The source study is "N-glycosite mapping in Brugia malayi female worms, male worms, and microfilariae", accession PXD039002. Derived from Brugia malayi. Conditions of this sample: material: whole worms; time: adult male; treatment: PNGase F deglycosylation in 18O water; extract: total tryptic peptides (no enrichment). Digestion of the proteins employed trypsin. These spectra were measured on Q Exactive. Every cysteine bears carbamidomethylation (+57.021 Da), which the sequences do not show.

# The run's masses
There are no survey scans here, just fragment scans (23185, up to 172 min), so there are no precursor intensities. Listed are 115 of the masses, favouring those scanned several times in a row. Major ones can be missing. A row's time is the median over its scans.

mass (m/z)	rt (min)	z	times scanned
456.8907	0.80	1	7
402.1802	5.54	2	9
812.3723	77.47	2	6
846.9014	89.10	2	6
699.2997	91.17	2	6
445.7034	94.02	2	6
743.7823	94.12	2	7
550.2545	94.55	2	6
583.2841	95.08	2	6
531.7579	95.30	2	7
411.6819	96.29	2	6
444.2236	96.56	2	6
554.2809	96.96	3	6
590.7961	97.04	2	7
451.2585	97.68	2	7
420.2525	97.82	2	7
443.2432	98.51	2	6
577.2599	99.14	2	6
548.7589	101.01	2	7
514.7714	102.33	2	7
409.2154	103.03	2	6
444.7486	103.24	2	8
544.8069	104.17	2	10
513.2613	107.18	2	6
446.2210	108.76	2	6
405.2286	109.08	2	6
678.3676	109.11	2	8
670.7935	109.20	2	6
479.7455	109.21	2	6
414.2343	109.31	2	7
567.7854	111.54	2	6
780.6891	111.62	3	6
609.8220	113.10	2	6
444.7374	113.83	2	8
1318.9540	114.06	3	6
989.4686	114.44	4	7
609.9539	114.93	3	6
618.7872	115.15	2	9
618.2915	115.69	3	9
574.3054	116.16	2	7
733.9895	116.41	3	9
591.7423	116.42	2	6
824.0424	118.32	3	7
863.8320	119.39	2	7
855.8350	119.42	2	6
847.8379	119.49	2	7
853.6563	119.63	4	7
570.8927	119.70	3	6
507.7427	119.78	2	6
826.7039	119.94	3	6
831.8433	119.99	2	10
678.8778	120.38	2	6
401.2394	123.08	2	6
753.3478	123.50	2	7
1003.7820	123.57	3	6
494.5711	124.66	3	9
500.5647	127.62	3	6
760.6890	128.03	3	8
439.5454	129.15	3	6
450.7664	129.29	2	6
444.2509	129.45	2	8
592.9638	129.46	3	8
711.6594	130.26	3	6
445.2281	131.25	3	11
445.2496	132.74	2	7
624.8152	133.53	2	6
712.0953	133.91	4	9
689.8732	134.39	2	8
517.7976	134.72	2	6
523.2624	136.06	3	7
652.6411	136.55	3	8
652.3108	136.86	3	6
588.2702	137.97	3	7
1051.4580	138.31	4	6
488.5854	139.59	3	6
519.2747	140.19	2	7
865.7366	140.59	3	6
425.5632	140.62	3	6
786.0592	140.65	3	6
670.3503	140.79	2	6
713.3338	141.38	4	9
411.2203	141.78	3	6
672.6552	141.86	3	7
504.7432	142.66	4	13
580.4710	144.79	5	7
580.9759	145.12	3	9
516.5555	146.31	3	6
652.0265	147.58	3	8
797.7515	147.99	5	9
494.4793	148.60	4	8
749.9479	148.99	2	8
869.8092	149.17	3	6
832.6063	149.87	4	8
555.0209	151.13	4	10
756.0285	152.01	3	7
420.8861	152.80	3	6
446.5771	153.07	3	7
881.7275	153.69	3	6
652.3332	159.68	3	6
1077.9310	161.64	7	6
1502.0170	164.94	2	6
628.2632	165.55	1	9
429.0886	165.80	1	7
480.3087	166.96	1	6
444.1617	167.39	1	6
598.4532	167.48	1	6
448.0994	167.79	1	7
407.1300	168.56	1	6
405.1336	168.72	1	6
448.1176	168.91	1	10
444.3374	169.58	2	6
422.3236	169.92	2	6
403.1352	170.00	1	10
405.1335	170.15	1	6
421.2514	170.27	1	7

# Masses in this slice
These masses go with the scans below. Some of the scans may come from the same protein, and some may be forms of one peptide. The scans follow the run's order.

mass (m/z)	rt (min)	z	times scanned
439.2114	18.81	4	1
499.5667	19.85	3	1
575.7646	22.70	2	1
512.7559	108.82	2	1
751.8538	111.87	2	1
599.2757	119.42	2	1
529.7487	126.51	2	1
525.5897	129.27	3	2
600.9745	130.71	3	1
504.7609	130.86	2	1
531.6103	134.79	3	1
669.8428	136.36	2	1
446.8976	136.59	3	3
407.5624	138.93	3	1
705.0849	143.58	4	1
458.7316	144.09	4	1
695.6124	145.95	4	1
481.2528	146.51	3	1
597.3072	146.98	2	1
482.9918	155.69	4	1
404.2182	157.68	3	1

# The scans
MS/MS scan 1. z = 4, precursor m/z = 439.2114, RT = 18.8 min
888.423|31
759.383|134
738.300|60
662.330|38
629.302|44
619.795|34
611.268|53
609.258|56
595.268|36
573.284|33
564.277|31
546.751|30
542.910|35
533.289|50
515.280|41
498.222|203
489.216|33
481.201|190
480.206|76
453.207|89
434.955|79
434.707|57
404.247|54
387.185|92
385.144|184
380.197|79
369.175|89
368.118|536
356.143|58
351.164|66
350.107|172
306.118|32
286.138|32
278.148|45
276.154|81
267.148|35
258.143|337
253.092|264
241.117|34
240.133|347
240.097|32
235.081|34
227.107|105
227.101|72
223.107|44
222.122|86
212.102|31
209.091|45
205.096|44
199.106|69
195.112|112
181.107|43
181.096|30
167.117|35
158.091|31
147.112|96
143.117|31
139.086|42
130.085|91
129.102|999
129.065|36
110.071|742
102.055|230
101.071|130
Peaks accounted for: y1 147.112, y2 276.154, y3 404.247, y4 533.289, y4^2+ 267.148, y5 662.330, y6 759.383, y6^2+ 380.197, y7 888.423, y9^2+ 573.284, b2 253.092, b3 368.118, b4 481.201, b5 609.258, b6 738.300, b8^2+ 498.222, b9^2+ 546.751, b10^2+ 611.268, y1-18 129.102, y1-17 130.085, y2-18 258.143, y4-18 515.280, y9-18^2+ 564.277, b2-18 235.081, b3-18 350.107, b8-18^2+ 489.216, a4 453.207, prec-18^4+ 434.707, prec-17^4+ 434.955, int(EP-28) 199.106, int(EP-18) 209.091, int(EP) 227.101, int(EPE) 356.143, int(EKE-18) 369.175, int(EKE) 387.185, Q immonium 101.071, E immonium 102.055, H immonium 110.071
Suggested sequence: HDDIQEKEPEEKEK
Confidence in the match: 99%

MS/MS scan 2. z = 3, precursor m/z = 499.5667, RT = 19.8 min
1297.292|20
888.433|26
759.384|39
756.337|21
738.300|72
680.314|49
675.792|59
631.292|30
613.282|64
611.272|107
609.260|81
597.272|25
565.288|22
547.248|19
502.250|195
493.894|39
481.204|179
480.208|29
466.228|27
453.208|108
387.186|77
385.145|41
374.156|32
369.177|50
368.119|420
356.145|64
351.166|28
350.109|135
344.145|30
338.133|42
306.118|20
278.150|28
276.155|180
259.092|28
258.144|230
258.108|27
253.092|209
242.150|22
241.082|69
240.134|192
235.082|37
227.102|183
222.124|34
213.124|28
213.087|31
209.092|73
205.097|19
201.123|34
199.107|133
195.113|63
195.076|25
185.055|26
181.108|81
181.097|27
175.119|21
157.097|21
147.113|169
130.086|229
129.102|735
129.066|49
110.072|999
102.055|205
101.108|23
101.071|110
Against scan 1, this peptide measures about 257.14 Da lighter. Shared peaks include scan 1's b2, b3, b4, b5, b6, b10^2+, y1 and y2. Shifted by that mass: scan 1's y6 to 502.250 (y4 here), y7 to 631.292 (y5 here).
Peaks accounted for: y1 147.113, y2 276.155, y4 502.250, y5 631.292, y6 759.384, y7 888.433, y9^2+ 565.288, y11^2+ 680.314, b2 253.092, b3 368.119, b4 481.204, b5 609.260, b6 738.300, b10^2+ 611.272, b11^2+ 675.792, y1-18 129.102, y1-17 130.086, y2-18 258.144, y3-18 387.186, y5-18 613.282, b2-18 235.082, b3-18 350.109, a4 453.208, prec-17^3+ 493.894, int(EP-28) 199.107, int(EP-18) 209.092, int(EP) 227.102, int(EE-18) 241.082, int(IQ) 242.150, int(QE) 258.108, int(EE) 259.092, int(EPE-18) 338.133, int(DDI) 344.145, int(EPE) 356.145, Q immonium 101.071, K immonium 101.108, E immonium 102.055, H immonium 110.072
Suggested sequence: HDDIQEKEPEEK
Confidence in the match: 99%

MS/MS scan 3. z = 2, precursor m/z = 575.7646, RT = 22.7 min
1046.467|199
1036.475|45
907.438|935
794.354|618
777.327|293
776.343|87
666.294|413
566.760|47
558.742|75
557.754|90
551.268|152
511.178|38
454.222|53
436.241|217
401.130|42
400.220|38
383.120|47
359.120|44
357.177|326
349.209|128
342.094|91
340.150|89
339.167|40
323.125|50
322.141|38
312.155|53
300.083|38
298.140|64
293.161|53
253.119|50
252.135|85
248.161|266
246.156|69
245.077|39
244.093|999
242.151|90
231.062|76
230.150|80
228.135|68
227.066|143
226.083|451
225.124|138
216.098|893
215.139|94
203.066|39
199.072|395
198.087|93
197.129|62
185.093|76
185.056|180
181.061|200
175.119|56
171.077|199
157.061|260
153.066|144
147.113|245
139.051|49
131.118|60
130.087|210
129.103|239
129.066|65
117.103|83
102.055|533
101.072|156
Peaks accounted for: y1 147.113, y2 248.161, y3 349.209, y4 436.241, y5 551.268, y6 666.294, y7 794.354, y8 907.438, y8^2+ 454.222, y9 1036.475, b2 244.093, b3 357.177, y1-18 129.103, y1-17 130.087, y2-18 230.150, y7-18 776.343, y7-17 777.327, b2-18 226.083, b2-17 227.066, b3-18 339.167, b3-17 340.150, a2 216.098, prec-18^2+ 566.760, int(DS-18) 185.056, int(DS) 203.066, int(DD) 231.062, int(LQ) 242.151, int(QDD) 359.120, Q immonium 101.072, E immonium 102.055
Suggested sequence: NELQDDSTTK
Confidence in the match: 99%

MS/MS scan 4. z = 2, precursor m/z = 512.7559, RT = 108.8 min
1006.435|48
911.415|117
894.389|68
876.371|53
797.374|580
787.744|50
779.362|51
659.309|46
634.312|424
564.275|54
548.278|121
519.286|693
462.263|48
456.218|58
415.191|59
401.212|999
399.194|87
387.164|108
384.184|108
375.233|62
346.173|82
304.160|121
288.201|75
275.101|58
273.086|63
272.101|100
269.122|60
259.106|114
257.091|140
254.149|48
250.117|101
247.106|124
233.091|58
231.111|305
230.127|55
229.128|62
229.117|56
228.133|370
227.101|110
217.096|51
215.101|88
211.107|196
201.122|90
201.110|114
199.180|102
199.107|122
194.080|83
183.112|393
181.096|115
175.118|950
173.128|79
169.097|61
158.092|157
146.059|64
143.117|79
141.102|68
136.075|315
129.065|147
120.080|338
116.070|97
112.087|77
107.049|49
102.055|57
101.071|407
Peaks accounted for: y1 175.118, y2 288.201, y3 375.233, y4 462.263, y5 519.286, y6 634.312, y7 797.374, y7^2+ 399.194, y8 911.415, b2 228.133, y1-17 158.092, y7-18 779.362, y8-17 894.389, b2-17 211.107, int(SI-28) 173.128, int(SI-18) 183.112, int(SI) 201.122, R-17 immonium 112.087, Y immonium 136.075
Suggested sequence: LNYDGSSIR
Confidence in the match: 99%

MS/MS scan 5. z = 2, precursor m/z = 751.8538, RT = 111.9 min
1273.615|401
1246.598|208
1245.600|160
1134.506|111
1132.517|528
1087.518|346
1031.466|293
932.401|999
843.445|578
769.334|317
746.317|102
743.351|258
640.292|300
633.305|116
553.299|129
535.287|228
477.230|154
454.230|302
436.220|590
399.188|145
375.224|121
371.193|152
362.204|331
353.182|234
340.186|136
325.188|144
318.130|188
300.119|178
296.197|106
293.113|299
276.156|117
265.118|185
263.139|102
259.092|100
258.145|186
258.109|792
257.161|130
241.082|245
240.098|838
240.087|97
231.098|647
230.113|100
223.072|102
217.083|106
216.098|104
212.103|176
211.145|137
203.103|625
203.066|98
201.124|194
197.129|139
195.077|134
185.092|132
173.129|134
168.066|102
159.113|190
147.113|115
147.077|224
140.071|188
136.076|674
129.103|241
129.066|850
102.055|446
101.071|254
Peaks accounted for: y1 147.113, y3 362.204, y4 477.230, y5 640.292, y6 769.334, y7 932.401, y8 1031.466, y9 1132.517, y10 1245.600, b2 258.109, b3 371.193, y1-18 129.103, y2-18 257.161, y2-17 258.145, b2-18 240.098, b2-17 241.082, b3-18 353.182, b4-18 454.230, b5-18 553.299, a1 102.055, a2 230.113, int(TV-28) 173.129, int(TV) 201.124, int(DS) 203.066, int(SQ) 216.098, int(VY) 263.139, int(YE-28) 265.118, int(YE) 293.113, Q immonium 101.071, Y immonium 136.076, y10 M+1 1246.598
Suggested sequence: EQITVYEYDSQK
Confidence in the match: 99%

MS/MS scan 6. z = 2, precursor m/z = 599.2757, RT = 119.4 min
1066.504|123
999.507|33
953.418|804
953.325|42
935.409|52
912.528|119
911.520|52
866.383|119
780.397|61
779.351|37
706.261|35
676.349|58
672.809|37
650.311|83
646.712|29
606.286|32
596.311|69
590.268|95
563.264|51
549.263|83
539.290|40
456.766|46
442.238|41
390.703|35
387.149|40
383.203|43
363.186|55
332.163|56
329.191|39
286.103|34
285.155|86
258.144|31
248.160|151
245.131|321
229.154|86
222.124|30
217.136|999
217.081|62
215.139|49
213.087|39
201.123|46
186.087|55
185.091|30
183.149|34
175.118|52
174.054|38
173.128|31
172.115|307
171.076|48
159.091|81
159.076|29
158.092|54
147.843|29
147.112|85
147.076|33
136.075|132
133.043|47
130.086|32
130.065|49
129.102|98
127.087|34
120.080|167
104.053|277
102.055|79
Peaks accounted for: y1 147.112, y2 248.160, y3 363.186, y4 549.263, y5 650.311, y6 779.351, y7 866.383, y8 953.418, y9 1066.504, b2 245.131, b3 332.163, y1-18 129.102, y1-17 130.086, y8-18 935.409, a2 217.136, prec-18^2+ 590.268, int(LS-28) 173.128, int(LS) 201.123, int(SE) 217.081, E immonium 102.055, M immonium 104.053, W immonium 159.091
Suggested sequence: MLSSETWDTK
Confidence in the match: 99%

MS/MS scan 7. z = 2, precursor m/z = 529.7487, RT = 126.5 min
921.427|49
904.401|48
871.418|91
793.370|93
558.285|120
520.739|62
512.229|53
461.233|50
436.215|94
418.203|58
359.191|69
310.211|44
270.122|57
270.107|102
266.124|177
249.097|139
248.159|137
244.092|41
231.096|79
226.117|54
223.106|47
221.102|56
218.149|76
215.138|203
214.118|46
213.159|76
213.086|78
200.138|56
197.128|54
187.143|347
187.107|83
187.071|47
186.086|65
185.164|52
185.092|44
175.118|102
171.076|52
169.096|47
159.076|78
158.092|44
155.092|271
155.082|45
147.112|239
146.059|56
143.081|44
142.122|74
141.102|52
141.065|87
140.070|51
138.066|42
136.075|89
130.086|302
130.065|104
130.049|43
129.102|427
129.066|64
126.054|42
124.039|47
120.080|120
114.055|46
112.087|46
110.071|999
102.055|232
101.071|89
Peaks accounted for: y1 147.112, y2 248.159, y6 793.370, y7 921.427, b2 266.124, y1-18 129.102, y1-17 130.086, y3-18 359.191, y7-17 904.401, b2-17 249.097, prec-18^2+ 520.739, Q immonium 101.071, E immonium 102.055, H immonium 110.071
Suggested sequence: HQWTEETK
Confidence in the match: 99%

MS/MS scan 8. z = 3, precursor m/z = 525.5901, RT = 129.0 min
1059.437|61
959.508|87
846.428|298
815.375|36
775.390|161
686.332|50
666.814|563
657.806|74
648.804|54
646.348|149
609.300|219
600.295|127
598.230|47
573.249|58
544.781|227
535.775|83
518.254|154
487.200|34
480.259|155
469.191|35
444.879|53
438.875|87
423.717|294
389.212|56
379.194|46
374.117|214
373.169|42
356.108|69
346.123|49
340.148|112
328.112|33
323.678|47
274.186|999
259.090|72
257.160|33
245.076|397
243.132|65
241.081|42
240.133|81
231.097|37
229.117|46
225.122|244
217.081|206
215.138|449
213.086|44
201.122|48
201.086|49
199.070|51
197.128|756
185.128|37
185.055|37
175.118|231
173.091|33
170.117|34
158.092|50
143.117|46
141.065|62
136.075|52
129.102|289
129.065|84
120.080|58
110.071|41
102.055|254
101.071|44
Peaks accounted for: y1 175.118, y2 274.186, y3 389.212, y4 518.254, y5 646.348, y5^2+ 323.678, y6 775.390, y7 846.428, y7^2+ 423.717, y8 959.508, y8^2+ 480.259, y9^2+ 544.781, y10^2+ 609.300, y11^2+ 666.814, y11^3+ 444.879, b2 243.132, b4 487.200, y1-17 158.092, y2-17 257.160, y6-18^2+ 379.194, y9-18^2+ 535.775, y10-18^2+ 600.295, y11-18^2+ 657.806, b2-18 225.122, b3-18 340.148, b4-18 469.191, b5-18 598.230, a1 102.055, a2 215.138, int(AE-28) 173.091, int(IA) 185.128, int(AE) 201.086, int(LD-28) 201.122, int(DE-28) 217.081, int(LD) 229.117, int(EE-28) 231.097, int(EE-18) 241.081, int(DE) 245.076, int(EE) 259.090, int(DEE-18) 356.108, int(KED) 373.169, int(DEE) 374.117
Suggested sequence: ELDEEIAEKEDVR
Confidence in the match: 99%

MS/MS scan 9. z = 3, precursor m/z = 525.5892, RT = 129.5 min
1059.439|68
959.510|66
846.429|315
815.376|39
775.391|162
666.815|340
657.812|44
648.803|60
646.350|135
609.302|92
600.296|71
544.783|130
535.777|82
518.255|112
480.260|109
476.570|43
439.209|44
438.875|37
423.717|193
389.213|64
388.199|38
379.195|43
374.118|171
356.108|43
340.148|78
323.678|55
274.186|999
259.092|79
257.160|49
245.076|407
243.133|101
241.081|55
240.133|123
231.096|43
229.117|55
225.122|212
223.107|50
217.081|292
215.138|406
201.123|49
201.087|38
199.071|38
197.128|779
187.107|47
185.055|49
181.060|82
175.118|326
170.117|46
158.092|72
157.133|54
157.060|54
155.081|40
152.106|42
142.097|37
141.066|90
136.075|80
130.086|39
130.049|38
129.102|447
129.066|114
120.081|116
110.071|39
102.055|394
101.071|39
Same precursor as scan 8. Shared peaks include scan 8's y6, y7, y7^2+, y8, y8^2+, y9^2+, y10^2+ and y11^2+.
Peaks accounted for: y1 175.118, y2 274.186, y3 389.213, y4 518.255, y5 646.350, y5^2+ 323.678, y6 775.391, y6^2+ 388.199, y7 846.429, y7^2+ 423.717, y8 959.510, y8^2+ 480.260, y9^2+ 544.783, y10^2+ 609.302, y11^2+ 666.815, b2 243.133, y1-17 158.092, y2-17 257.160, y6-18^2+ 379.195, y9-18^2+ 535.777, y10-18^2+ 600.296, y11-18^2+ 657.812, b2-18 225.122, b3-18 340.148, a1 102.055, a2 215.138, int(AE) 201.087, int(LD-28) 201.123, int(DE-28) 217.081, int(LD) 229.117, int(EE-28) 231.096, int(EE-18) 241.081, int(DE) 245.076, int(EE) 259.092, int(DEE-18) 356.108, int(DEE) 374.118
Suggested sequence: ELDEEIAEKEDVR
Confidence in the match: 99%

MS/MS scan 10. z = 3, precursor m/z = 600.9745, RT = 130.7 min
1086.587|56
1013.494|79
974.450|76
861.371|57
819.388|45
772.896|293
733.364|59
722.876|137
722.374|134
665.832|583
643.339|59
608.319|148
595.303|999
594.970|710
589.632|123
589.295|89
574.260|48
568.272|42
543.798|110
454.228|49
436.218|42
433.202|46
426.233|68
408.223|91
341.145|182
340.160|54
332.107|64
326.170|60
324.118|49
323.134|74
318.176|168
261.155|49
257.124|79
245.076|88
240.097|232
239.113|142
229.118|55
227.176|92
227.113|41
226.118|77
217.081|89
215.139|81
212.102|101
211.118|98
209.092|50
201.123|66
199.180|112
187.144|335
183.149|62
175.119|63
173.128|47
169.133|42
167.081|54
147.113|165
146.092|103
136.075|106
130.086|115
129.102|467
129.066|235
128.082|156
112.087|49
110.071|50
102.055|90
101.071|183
Peaks accounted for: y1 147.113, y2 261.155, y3 318.176, y4 433.202, y6 643.339, y10 1086.587, y10^2+ 543.798, y11^2+ 608.319, y12^2+ 665.832, y13^2+ 722.374, y14^2+ 772.896, b2 257.124, y1-18 129.102, y1-17 130.086, b2-18 239.113, b2-17 240.097, b3-18 340.160, b3-17 341.145, b4-17 454.228, b5-18 568.272, b13-18^2+ 733.364, b15-17^2+ 819.388, a1 101.071, prec-18^3+ 594.970, prec-17^3+ 595.303, int(SL-28) 173.128, int(TI-28) 187.144, int(SL) 201.123, int(TI) 215.139, int(ES) 217.081, int(ID) 229.118, int(DE) 245.076, int(PIN[Deamidated]) 326.170, int(DES) 332.107, E immonium 102.055, R-17 immonium 112.087, y13^2+ M+1 722.876
Suggested sequence: QQTIDESLSRPIN[Deamidated]GNK
Confidence in the match: 99%

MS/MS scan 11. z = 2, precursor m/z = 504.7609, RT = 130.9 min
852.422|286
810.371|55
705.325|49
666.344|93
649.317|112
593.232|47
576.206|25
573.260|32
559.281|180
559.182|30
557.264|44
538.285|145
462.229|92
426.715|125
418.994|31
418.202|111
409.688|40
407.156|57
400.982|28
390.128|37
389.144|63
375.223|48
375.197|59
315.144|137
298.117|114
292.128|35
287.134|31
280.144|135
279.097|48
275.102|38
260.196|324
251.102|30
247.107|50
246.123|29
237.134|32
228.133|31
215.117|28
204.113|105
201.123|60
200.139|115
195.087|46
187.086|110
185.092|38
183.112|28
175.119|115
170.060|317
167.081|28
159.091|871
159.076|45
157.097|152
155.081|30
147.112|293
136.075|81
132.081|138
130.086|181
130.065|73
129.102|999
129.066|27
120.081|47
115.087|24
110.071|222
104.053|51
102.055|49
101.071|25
Peaks accounted for: y1 147.112, y2 260.196, y3 375.223, y4 538.285, y5 666.344, y6 852.422, y6^2+ 426.715, b2 157.097, y1-17 130.086, y5-17 649.317, y6-17^2+ 418.202, a2 129.102, int(YD-28) 251.102, int(YD) 279.097, int(QY) 292.128, int(WQ) 315.144, int(QYD) 407.156, int(WQYD) 593.232, Q immonium 101.071, Y immonium 136.075, W immonium 159.091
Suggested sequence: GVWQYDIK
Confidence in the match: 95%

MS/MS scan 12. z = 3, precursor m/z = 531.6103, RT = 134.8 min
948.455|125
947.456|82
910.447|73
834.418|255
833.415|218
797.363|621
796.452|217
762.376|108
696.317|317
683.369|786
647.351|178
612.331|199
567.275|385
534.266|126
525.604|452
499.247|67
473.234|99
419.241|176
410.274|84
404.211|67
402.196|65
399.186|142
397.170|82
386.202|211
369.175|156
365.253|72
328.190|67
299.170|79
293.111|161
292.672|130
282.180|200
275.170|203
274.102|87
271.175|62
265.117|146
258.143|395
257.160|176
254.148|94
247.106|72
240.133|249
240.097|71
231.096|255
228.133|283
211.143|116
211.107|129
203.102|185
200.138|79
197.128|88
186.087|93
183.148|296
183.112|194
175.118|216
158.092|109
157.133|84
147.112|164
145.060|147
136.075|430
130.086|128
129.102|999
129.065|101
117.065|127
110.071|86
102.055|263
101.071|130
Peaks accounted for: y1 147.112, y2 275.170, y3 404.211, y4 567.275, y5 696.317, y6 797.363, y6^2+ 399.186, y7 910.447, b2 145.060, b3 274.102, b4 402.196, b5 499.247, b6 612.331, b7 683.369, b8 796.452, y1-18 129.102, y1-17 130.086, y2-18 257.160, y2-17 258.143, y3-18 386.202, a2 117.065, prec-18^3+ 525.604, int(PI-28) 183.148, int(TE-28) 203.102, int(PI) 211.143, int(TE) 231.096, int(EY-28) 265.117, int(PIA) 282.180, int(EY) 293.111, int(KPIA) 410.274, Q immonium 101.071, E immonium 102.055, Y immonium 136.075
Suggested sequence: SGEKPIALTEYEQK
Confidence in the match: 99%
Probable second peptide in the scan: LNADLDMLR (2+), giving y1 175.118, b2 228.133, b3 299.170, y3 419.241, y4 534.266, y5 647.351, y6 762.376, y7 833.415, y8 947.456

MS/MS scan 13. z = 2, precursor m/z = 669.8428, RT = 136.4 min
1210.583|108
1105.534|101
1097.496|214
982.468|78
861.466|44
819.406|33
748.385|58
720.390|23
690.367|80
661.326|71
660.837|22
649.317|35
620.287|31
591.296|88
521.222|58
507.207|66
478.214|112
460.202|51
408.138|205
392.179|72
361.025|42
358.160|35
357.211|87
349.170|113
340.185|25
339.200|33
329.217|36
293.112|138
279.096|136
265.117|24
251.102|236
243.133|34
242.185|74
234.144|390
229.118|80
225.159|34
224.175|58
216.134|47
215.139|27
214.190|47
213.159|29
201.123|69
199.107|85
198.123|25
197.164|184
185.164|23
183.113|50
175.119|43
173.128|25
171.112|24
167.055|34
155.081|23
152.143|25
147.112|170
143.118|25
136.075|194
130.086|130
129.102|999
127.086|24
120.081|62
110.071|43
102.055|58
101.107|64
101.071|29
Peaks accounted for: y1 147.112, y2 234.144, y3 349.170, y4 478.214, y5 591.296, y6 690.367, y7 819.406, y8 982.468, y9 1097.496, y10 1210.583, b2 242.185, b3 357.211, b5 649.317, b6 748.385, b7 861.466, b9 1105.534, y1-18 129.102, y1-17 130.086, y2-18 216.134, y4-18 460.202, b2-18 224.175, b2-17 225.159, b3-18 339.200, b3-17 340.185, a1 101.107, a2 214.190, a3 329.217, a6 720.390, prec-18^2+ 660.837, prec-17^2+ 661.326, int(VI-28) 185.164, int(ID-28) 201.123, int(VI) 213.159, int(IE-28) 215.139, int(ID) 229.118, int(IE) 243.133, int(DY-28) 251.102, int(YE-28) 265.117, int(DY) 279.096, int(YE) 293.112, int(IED) 358.160, int(IDY) 392.179, int(DYE) 408.138, int(DYEV) 507.207, int(IDYE) 521.222, E immonium 102.055, Y immonium 136.075
Suggested sequence: KIDYEVIEDSK
Confidence in the match: 99%

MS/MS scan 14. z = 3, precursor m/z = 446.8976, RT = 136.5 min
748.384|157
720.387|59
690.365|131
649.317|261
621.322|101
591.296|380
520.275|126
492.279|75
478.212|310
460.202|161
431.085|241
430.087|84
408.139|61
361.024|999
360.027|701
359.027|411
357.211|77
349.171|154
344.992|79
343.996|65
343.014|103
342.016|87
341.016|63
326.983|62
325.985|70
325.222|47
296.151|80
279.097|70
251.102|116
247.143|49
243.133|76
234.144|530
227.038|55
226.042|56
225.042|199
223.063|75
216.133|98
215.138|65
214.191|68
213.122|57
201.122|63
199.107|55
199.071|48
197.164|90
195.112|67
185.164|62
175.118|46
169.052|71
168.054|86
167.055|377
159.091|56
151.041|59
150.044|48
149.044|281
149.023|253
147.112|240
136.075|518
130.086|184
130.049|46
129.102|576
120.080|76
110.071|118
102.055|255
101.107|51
The same neutral mass as scan 13, in a different charge state and at about the same time. The peaks in common include scan 13's b5, b6, y1, y2, y3, y4, y5 and y6.
Peaks accounted for: y1 147.112, y2 234.144, y3 349.171, y4 478.212, y5 591.296, y5^2+ 296.151, y6 690.365, b3 357.211, b4 520.275, b5 649.317, b6 748.384, y1-18 129.102, y1-17 130.086, y2-18 216.133, y4-18 460.202, a1 101.107, a2 214.191, a4 492.279, a5 621.322, a6 720.387, int(DYE) 408.139, E immonium 102.055, Y immonium 136.075
Suggested sequence: KIDYEVIEDSK
Confidence in the match: 99%

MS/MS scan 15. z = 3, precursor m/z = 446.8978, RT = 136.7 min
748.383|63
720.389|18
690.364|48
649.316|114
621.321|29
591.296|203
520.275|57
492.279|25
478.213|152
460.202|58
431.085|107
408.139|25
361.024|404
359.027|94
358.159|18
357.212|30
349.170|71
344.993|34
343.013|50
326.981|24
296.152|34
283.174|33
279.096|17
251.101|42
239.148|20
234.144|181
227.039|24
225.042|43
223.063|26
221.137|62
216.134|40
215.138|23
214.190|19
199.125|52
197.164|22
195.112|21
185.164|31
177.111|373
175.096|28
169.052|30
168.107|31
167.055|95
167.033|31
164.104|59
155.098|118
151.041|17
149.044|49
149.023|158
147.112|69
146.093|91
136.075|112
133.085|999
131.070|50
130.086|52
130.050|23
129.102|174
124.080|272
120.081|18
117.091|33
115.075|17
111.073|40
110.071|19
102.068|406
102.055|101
The same neutral mass as scan 13, at another charge and at about the same time. Recurring here: scan 13's b5, b6, y1, y2, y3, y4, y5 and y6.
Peaks accounted for: y1 147.112, y2 234.144, y3 349.170, y4 478.213, y5 591.296, y5^2+ 296.152, y6 690.364, b3 357.212, b4 520.275, b5 649.316, b6 748.383, y1-18 129.102, y1-17 130.086, y2-18 216.134, y4-18 460.202, a2 214.190, a4 492.279, a5 621.321, a6 720.389, int(IED) 358.159, int(DYE) 408.139, E immonium 102.055, Y immonium 136.075
Suggested sequence: KIDYEVIEDSK
Confidence in the match: 99%

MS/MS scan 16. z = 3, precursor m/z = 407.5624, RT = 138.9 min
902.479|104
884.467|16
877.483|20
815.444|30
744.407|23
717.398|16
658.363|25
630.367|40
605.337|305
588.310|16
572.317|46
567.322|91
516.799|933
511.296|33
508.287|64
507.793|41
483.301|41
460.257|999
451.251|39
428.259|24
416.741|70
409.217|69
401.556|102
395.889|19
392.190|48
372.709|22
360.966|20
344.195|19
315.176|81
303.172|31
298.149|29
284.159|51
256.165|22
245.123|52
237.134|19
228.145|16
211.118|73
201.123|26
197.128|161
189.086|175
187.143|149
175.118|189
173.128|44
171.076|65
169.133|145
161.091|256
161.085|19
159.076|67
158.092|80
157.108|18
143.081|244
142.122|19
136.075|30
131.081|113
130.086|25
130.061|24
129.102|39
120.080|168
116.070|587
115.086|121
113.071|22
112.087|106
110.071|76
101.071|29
Peaks accounted for: y1 175.118, y3 409.217, y4 508.287, y5 605.337, y5^2+ 303.172, y7^2+ 416.741, y8^2+ 460.257, y9^2+ 516.799, y10^2+ 567.322, b2 189.086, y1-18 157.108, y1-17 158.092, y2-17 245.123, y3-17 392.190, y5-17 588.310, y6-17 744.407, y6-17^2+ 372.709, y7-17 815.444, y8-17 902.479, y8-18^2+ 451.251, y9-18^2+ 507.793, b2-18 171.076, b3-18 284.159, a2 161.091, prec-18^3+ 401.556, int(SA-28) 131.081, int(SA) 159.076, int(PV-28) 169.133, int(IS-28) 173.128, int(PV) 197.128, int(IS) 201.123, int(AR) 228.145, int(SAR) 315.176, int(PVF) 344.195, int(ISAR) 428.259, R-17 immonium 112.087, F immonium 120.080
Suggested sequence: STISARPVFSR
Confidence in the match: 99%

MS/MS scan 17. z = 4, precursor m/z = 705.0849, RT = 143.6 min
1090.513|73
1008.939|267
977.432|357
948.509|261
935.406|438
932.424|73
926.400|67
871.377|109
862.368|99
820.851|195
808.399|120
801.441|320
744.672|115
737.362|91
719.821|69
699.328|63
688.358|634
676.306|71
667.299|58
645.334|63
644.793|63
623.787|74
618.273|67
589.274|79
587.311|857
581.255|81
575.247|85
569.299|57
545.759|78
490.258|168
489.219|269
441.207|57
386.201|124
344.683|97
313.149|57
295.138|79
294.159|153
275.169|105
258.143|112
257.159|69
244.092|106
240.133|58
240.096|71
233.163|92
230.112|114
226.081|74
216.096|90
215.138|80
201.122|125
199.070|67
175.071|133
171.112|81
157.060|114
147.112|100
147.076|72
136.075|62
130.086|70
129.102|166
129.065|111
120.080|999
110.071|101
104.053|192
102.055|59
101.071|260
Peaks accounted for: y1 147.112, y2 275.169, y4 490.258, y5 587.311, y5^2+ 294.159, y6 688.358, y6^2+ 344.683, y7 801.441, y8 948.509, b8 977.432, b8^2+ 489.219, b9 1090.513, b9^2+ 545.759, b10^2+ 589.274, b12^2+ 676.306, b13^2+ 719.821, b15^2+ 820.851, b16^2+ 871.377, b16^3+ 581.255, b17^2+ 935.406, b18^2+ 1008.939, y1-18 129.102, y1-17 130.086, y2-18 257.159, y2-17 258.143, y3-17 386.201, y5-18 569.299, b11-18^2+ 623.787, b12-18^2+ 667.299, b16-18^2+ 862.368, b17-18^2+ 926.400, int(SS-28) 147.076, int(SS-18) 157.060, int(SS) 175.071, int(IS) 201.122, int(IT) 215.138, int(SQ) 216.096, int(TQ) 230.112, int(PSQ-18) 295.138, int(PSQ) 313.149, int(PSQQ) 441.207, Q immonium 101.071, E immonium 102.055, M immonium 104.053, F immonium 120.080
Suggested sequence: KREESTMDISSSSSDTQFITPSQQK
Confidence in the match: 99%

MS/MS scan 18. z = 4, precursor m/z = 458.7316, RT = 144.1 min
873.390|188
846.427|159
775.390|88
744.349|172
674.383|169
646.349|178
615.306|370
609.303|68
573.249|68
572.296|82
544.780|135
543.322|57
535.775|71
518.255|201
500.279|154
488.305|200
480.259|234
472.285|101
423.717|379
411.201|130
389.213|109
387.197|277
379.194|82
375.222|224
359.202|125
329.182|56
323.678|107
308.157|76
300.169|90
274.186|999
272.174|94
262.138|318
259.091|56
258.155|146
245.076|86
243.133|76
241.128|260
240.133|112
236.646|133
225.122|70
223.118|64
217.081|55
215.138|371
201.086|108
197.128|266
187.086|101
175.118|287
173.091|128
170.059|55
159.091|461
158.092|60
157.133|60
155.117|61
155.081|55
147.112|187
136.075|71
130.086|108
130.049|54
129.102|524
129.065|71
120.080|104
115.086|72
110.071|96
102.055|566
Relative to scan 8, this peptide measures about 257.15 Da heavier. The peaks in common include scan 8's y5, y5^2+, y6, y7, y7^2+, y8^2+, y9^2+ and y10^2+. Moved by the same mass: that scan's b2 to 500.279 (b4 here), b4 to 744.349 (b6 here).
Peaks accounted for: y1 175.118, y2 274.186, y3 389.213, y4 518.255, y5 646.349, y5^2+ 323.678, y6 775.390, y7 846.427, y7^2+ 423.717, y8^2+ 480.259, y9^2+ 544.780, y10^2+ 609.303, b2 258.155, b3 387.197, b4 500.279, b5 615.306, b5^2+ 308.157, b6 744.349, b7 873.390, y1-17 158.092, y6-18^2+ 379.194, y9-18^2+ 535.775, b2-17 241.128, a3 359.202, a4 472.285, int(AE-28) 173.091, int(AE) 201.086, int(EL-28) 215.138, int(DE-28) 217.081, int(EL-18) 225.122, int(EL) 243.133, int(DE) 245.076, int(EE) 259.091, int(AEK) 329.182, E immonium 102.055
Suggested sequence: TRELDEEIAEKEDVR
Confidence in the match: 99%

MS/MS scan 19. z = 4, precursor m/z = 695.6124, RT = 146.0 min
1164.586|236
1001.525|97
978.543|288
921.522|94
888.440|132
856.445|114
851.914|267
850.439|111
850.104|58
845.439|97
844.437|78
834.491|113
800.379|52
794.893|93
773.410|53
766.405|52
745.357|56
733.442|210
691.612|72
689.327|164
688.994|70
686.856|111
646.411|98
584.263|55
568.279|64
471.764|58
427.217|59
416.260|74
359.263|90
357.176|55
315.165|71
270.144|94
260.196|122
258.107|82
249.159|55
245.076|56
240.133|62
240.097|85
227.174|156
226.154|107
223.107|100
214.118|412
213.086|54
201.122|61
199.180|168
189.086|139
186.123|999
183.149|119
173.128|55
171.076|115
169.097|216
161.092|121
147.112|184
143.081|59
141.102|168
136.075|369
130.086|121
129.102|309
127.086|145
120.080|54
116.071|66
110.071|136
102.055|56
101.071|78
Peaks accounted for: y1 147.112, y2 260.196, y3 359.263, y6 646.411, y7 733.442, y8 834.491, y9 921.522, y10 978.543, b2 214.118, b3 315.165, b12^2+ 686.856, b14^2+ 794.893, b15^2+ 851.914, b15^3+ 568.279, y1-18 129.102, y1-17 130.086, a2 186.123, int(TS-28) 161.092, int(TS-18) 171.076, int(VT-28) 173.128, int(TS) 189.086, int(VT) 201.122, int(KP) 226.154, int(DE) 245.076, int(PITD) 427.217, E immonium 102.055, Y immonium 136.075
Suggested sequence: NVTSYDEKPKPITDNVGSTSSTVVIK
Confidence in the match: 99%

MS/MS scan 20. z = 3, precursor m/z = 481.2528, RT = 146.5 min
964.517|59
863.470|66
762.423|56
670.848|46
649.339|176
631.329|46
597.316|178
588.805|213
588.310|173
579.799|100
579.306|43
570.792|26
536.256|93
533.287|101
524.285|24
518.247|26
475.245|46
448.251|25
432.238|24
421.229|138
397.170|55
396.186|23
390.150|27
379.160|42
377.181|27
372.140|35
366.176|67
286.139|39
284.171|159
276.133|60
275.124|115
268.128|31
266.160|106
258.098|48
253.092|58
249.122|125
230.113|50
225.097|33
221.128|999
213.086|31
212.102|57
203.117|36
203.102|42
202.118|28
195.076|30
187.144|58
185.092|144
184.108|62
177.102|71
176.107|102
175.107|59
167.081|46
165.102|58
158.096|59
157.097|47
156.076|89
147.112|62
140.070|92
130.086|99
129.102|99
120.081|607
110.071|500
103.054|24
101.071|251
Peaks accounted for: y1 147.112, y2 284.171, y3 421.229, y4 536.256, y5 649.339, y6 762.423, y7 863.470, y7^2+ 432.238, y8 964.517, y9^2+ 533.287, y10^2+ 597.316, y11^2+ 670.848, b2 249.122, b3 377.181, y1-18 129.102, y1-17 130.086, y2-18 266.160, y4-18 518.247, y5-18 631.329, y9-18^2+ 524.285, y10-18^2+ 588.310, y10-17^2+ 588.805, b10-18^2+ 570.792, a2 221.128, prec-18^3+ 475.245, int(TT-28) 175.107, int(TT-18) 185.092, int(QT-28) 202.118, int(TT) 203.102, int(QT-18) 212.102, int(DH-28) 225.097, int(QT) 230.113, int(DH) 253.092, int(HH) 275.124, int(FQ) 276.133, int(IDH) 366.176, int(DHH) 390.150, Q immonium 101.071, H immonium 110.071, F immonium 120.081
Suggested sequence: TFQTTTIIDHHK
Confidence in the match: 99%

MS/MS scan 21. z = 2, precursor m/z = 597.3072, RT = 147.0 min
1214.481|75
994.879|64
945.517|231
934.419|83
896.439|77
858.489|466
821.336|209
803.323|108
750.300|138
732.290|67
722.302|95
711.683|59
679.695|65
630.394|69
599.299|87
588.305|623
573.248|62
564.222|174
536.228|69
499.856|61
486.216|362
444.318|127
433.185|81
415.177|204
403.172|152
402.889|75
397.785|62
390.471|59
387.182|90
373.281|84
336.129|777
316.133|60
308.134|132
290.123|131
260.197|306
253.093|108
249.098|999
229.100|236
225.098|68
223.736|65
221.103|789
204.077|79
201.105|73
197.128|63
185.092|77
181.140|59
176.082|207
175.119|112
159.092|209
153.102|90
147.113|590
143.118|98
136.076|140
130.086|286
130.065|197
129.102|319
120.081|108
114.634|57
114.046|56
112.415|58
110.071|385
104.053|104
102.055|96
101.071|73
Peaks accounted for: y1 147.113, y2 260.197, y3 373.281, y4 444.318, y5 630.394, y7 858.489, y8 945.517, b2 249.098, b3 336.129, b4 433.185, b5 564.222, b6 750.300, b7 821.336, b8 934.419, y1-18 129.102, y1-17 130.086, b6-18 732.290, b7-18 803.323, a2 221.103, a3 308.134, a5 536.228, a6 722.302, prec-18^2+ 588.305, int(SP) 185.092, int(PM-28) 201.105, int(HS) 225.098, int(PM) 229.100, int(SPM) 316.133, int(PMW) 415.177, int(PMWA) 486.216, int(PMWAI) 599.299, Q immonium 101.071, M immonium 104.053, H immonium 110.071, W immonium 159.092
Suggested sequence: [Gln->pyro-Glu]-QHSPMWAIIK
Confidence in the match: 90%

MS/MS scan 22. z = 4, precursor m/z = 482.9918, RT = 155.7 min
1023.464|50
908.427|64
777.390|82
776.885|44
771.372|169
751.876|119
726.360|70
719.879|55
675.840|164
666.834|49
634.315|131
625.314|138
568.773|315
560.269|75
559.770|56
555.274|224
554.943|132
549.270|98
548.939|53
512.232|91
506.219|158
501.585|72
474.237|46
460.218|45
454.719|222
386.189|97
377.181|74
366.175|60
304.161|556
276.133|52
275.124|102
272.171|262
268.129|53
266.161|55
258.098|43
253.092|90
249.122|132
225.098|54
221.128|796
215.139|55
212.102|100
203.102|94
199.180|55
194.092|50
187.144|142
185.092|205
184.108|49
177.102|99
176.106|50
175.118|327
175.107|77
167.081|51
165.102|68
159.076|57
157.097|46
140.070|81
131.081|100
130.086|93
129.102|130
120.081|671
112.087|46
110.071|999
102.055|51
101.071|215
Compared with scan 20, this peptide measures about 487.20 Da heavier. Recurring here: scan 20's b2 and b3. Shifted by that mass, divided by the ion's charge: scan 20's y1 to 634.315 (y5 here), y2 to 771.372 (y6 here), y3 to 908.427 (y7 here), y4 to 1023.464 (y8 here), y7^2+ to 675.840 (y11^2+ here).
Peaks accounted for: y1 175.118, y2 304.161, y4 506.219, y5 634.315, y6 771.372, y6^2+ 386.189, y7 908.427, y7^2+ 454.719, y8 1023.464, y8^2+ 512.232, y9^2+ 568.773, y10^2+ 625.314, y11^2+ 675.840, y12^2+ 726.360, y13^2+ 776.885, b2 249.122, b3 377.181, y9-18^2+ 559.770, y11-18^2+ 666.834, b4-18 460.218, a2 221.128, int(TT-28) 175.107, int(TT-18) 185.092, int(TI-28) 187.144, int(TT) 203.102, int(TI) 215.139, int(DH-28) 225.098, int(DH) 253.092, int(HK) 266.161, int(HH) 275.124, int(FQ) 276.133, int(IDH) 366.175, Q immonium 101.071, E immonium 102.055, H immonium 110.071, R-17 immonium 112.087, F immonium 120.081, y9-18^2+ M+1 560.269, y13^2+ M+1 777.390
Suggested sequence: TFQTTTIIDHHKSN[Deamidated]ER
Confidence in the match: 99%

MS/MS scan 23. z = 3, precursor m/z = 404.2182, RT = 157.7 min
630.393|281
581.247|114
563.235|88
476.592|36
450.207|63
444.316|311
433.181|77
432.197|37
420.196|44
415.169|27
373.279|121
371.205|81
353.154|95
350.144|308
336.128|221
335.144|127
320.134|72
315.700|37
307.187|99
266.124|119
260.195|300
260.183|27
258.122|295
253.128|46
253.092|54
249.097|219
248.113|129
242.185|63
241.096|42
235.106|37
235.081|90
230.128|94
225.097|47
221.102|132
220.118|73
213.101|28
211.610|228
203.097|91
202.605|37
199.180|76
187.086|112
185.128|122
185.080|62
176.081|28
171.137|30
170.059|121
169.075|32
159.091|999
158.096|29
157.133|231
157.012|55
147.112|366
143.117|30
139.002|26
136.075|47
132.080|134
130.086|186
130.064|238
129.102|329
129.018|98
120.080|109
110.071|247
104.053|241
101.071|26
Against scan 21, this peptide measures about 17.03 Da heavier. Recurring here: scan 21's y1, y2, y3, y4 and y5. Shifted by that mass: that scan's b2 to 266.124, b3 to 353.154, b4 to 450.207, b5 to 581.247.
Peaks accounted for: y1 147.112, y2 260.195, y3 373.279, y4 444.316, y5 630.393, y5^2+ 315.700, b2 266.124, b3 353.154, b4 450.207, b5 581.247, y1-18 129.102, y1-17 130.086, y2-18 242.185, y5-17^2+ 307.187, b2-18 248.113, b2-17 249.097, b3-18 335.144, b3-17 336.128, b4-18 432.197, b4-17 433.181, b5-18 563.235, a1 101.071, int(AI-28) 157.133, int(AI) 185.128, int(HS) 225.097, int(WA-28) 230.128, int(WA) 258.122, int(WAI) 371.205, M immonium 104.053, H immonium 110.071, W immonium 159.091
Suggested sequence: QHSPMWAIIK
Confidence in the match: 99%

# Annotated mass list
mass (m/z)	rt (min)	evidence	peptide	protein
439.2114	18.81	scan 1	HDDIQEKEPEEKEK	Uncharacterized protein (A0A4E9F1V6)
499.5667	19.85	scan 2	HDDIQEKEPEEK	Uncharacterized protein (A0A4E9F1V6)
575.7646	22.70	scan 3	NELQDDSTTK	Uncharacterized protein (A0A4E9F1V6)
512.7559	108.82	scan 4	LNYDGSSIR	Uncharacterized protein (A0A4E9F1V6)
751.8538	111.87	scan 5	EQITVYEYDSQK	Uncharacterized protein (A0A4E9F1V6)
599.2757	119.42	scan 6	MLSSETWDTK	Uncharacterized protein (A0A4E9F1V6)
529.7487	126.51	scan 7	HQWTEETK	Uncharacterized protein (A0A4E9F1V6)
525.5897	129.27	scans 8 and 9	ELDEEIAEKEDVR	Uncharacterized protein (A0A4E9F1V6)
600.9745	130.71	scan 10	QQTIDESLSRPIN[Deamidated]GNK	Uncharacterized protein (A0A4E9F1V6)
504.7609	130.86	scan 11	GVWQYDIK	Uncharacterized protein (A0A4E9F1V6)
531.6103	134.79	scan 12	SGEKPIALTEYEQK	Uncharacterized protein (A0A4E9F1V6)
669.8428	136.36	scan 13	KIDYEVIEDSK	Uncharacterized protein (A0A4E9F1V6)
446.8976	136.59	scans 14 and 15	KIDYEVIEDSK	Uncharacterized protein (A0A4E9F1V6)
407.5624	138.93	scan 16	STISARPVFSR	Uncharacterized protein (A0A4E9F1V6)
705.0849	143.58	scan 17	KREESTMDISSSSSDTQFITPSQQK	Uncharacterized protein (A0A4E9F1V6)
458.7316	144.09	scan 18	TRELDEEIAEKEDVR	Uncharacterized protein (A0A4E9F1V6)
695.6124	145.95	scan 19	NVTSYDEKPKPITDNVGSTSSTVVIK	Uncharacterized protein (A0A4E9F1V6)
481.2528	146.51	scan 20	TFQTTTIIDHHK	Uncharacterized protein (A0A4E9F1V6)
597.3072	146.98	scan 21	[Gln->pyro-Glu]-QHSPMWAIIK	Uncharacterized protein (A0A4E9F1V6)
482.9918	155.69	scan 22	TFQTTTIIDHHKSN[Deamidated]ER	Uncharacterized protein (A0A4E9F1V6)
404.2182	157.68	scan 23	QHSPMWAIIK	Uncharacterized protein (A0A4E9F1V6)

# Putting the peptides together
- Scans 1, 2, 3, 4, 5, 6, 7, 8, 9, 10, 11, 12, 13, 14, 15, 16, 17, 18, 19, 20, 21, 22 and 23: 19 peptides of Uncharacterized protein (Bm12386, A0A4E9F1V6). These scans cover residues 308-323, 355-365, 369-378, 384-420, 425-438, 448-455, 465-472, 520-545, 552-561, 576-600, 604-626, 692-707 and 728-738 of its 1301 residues.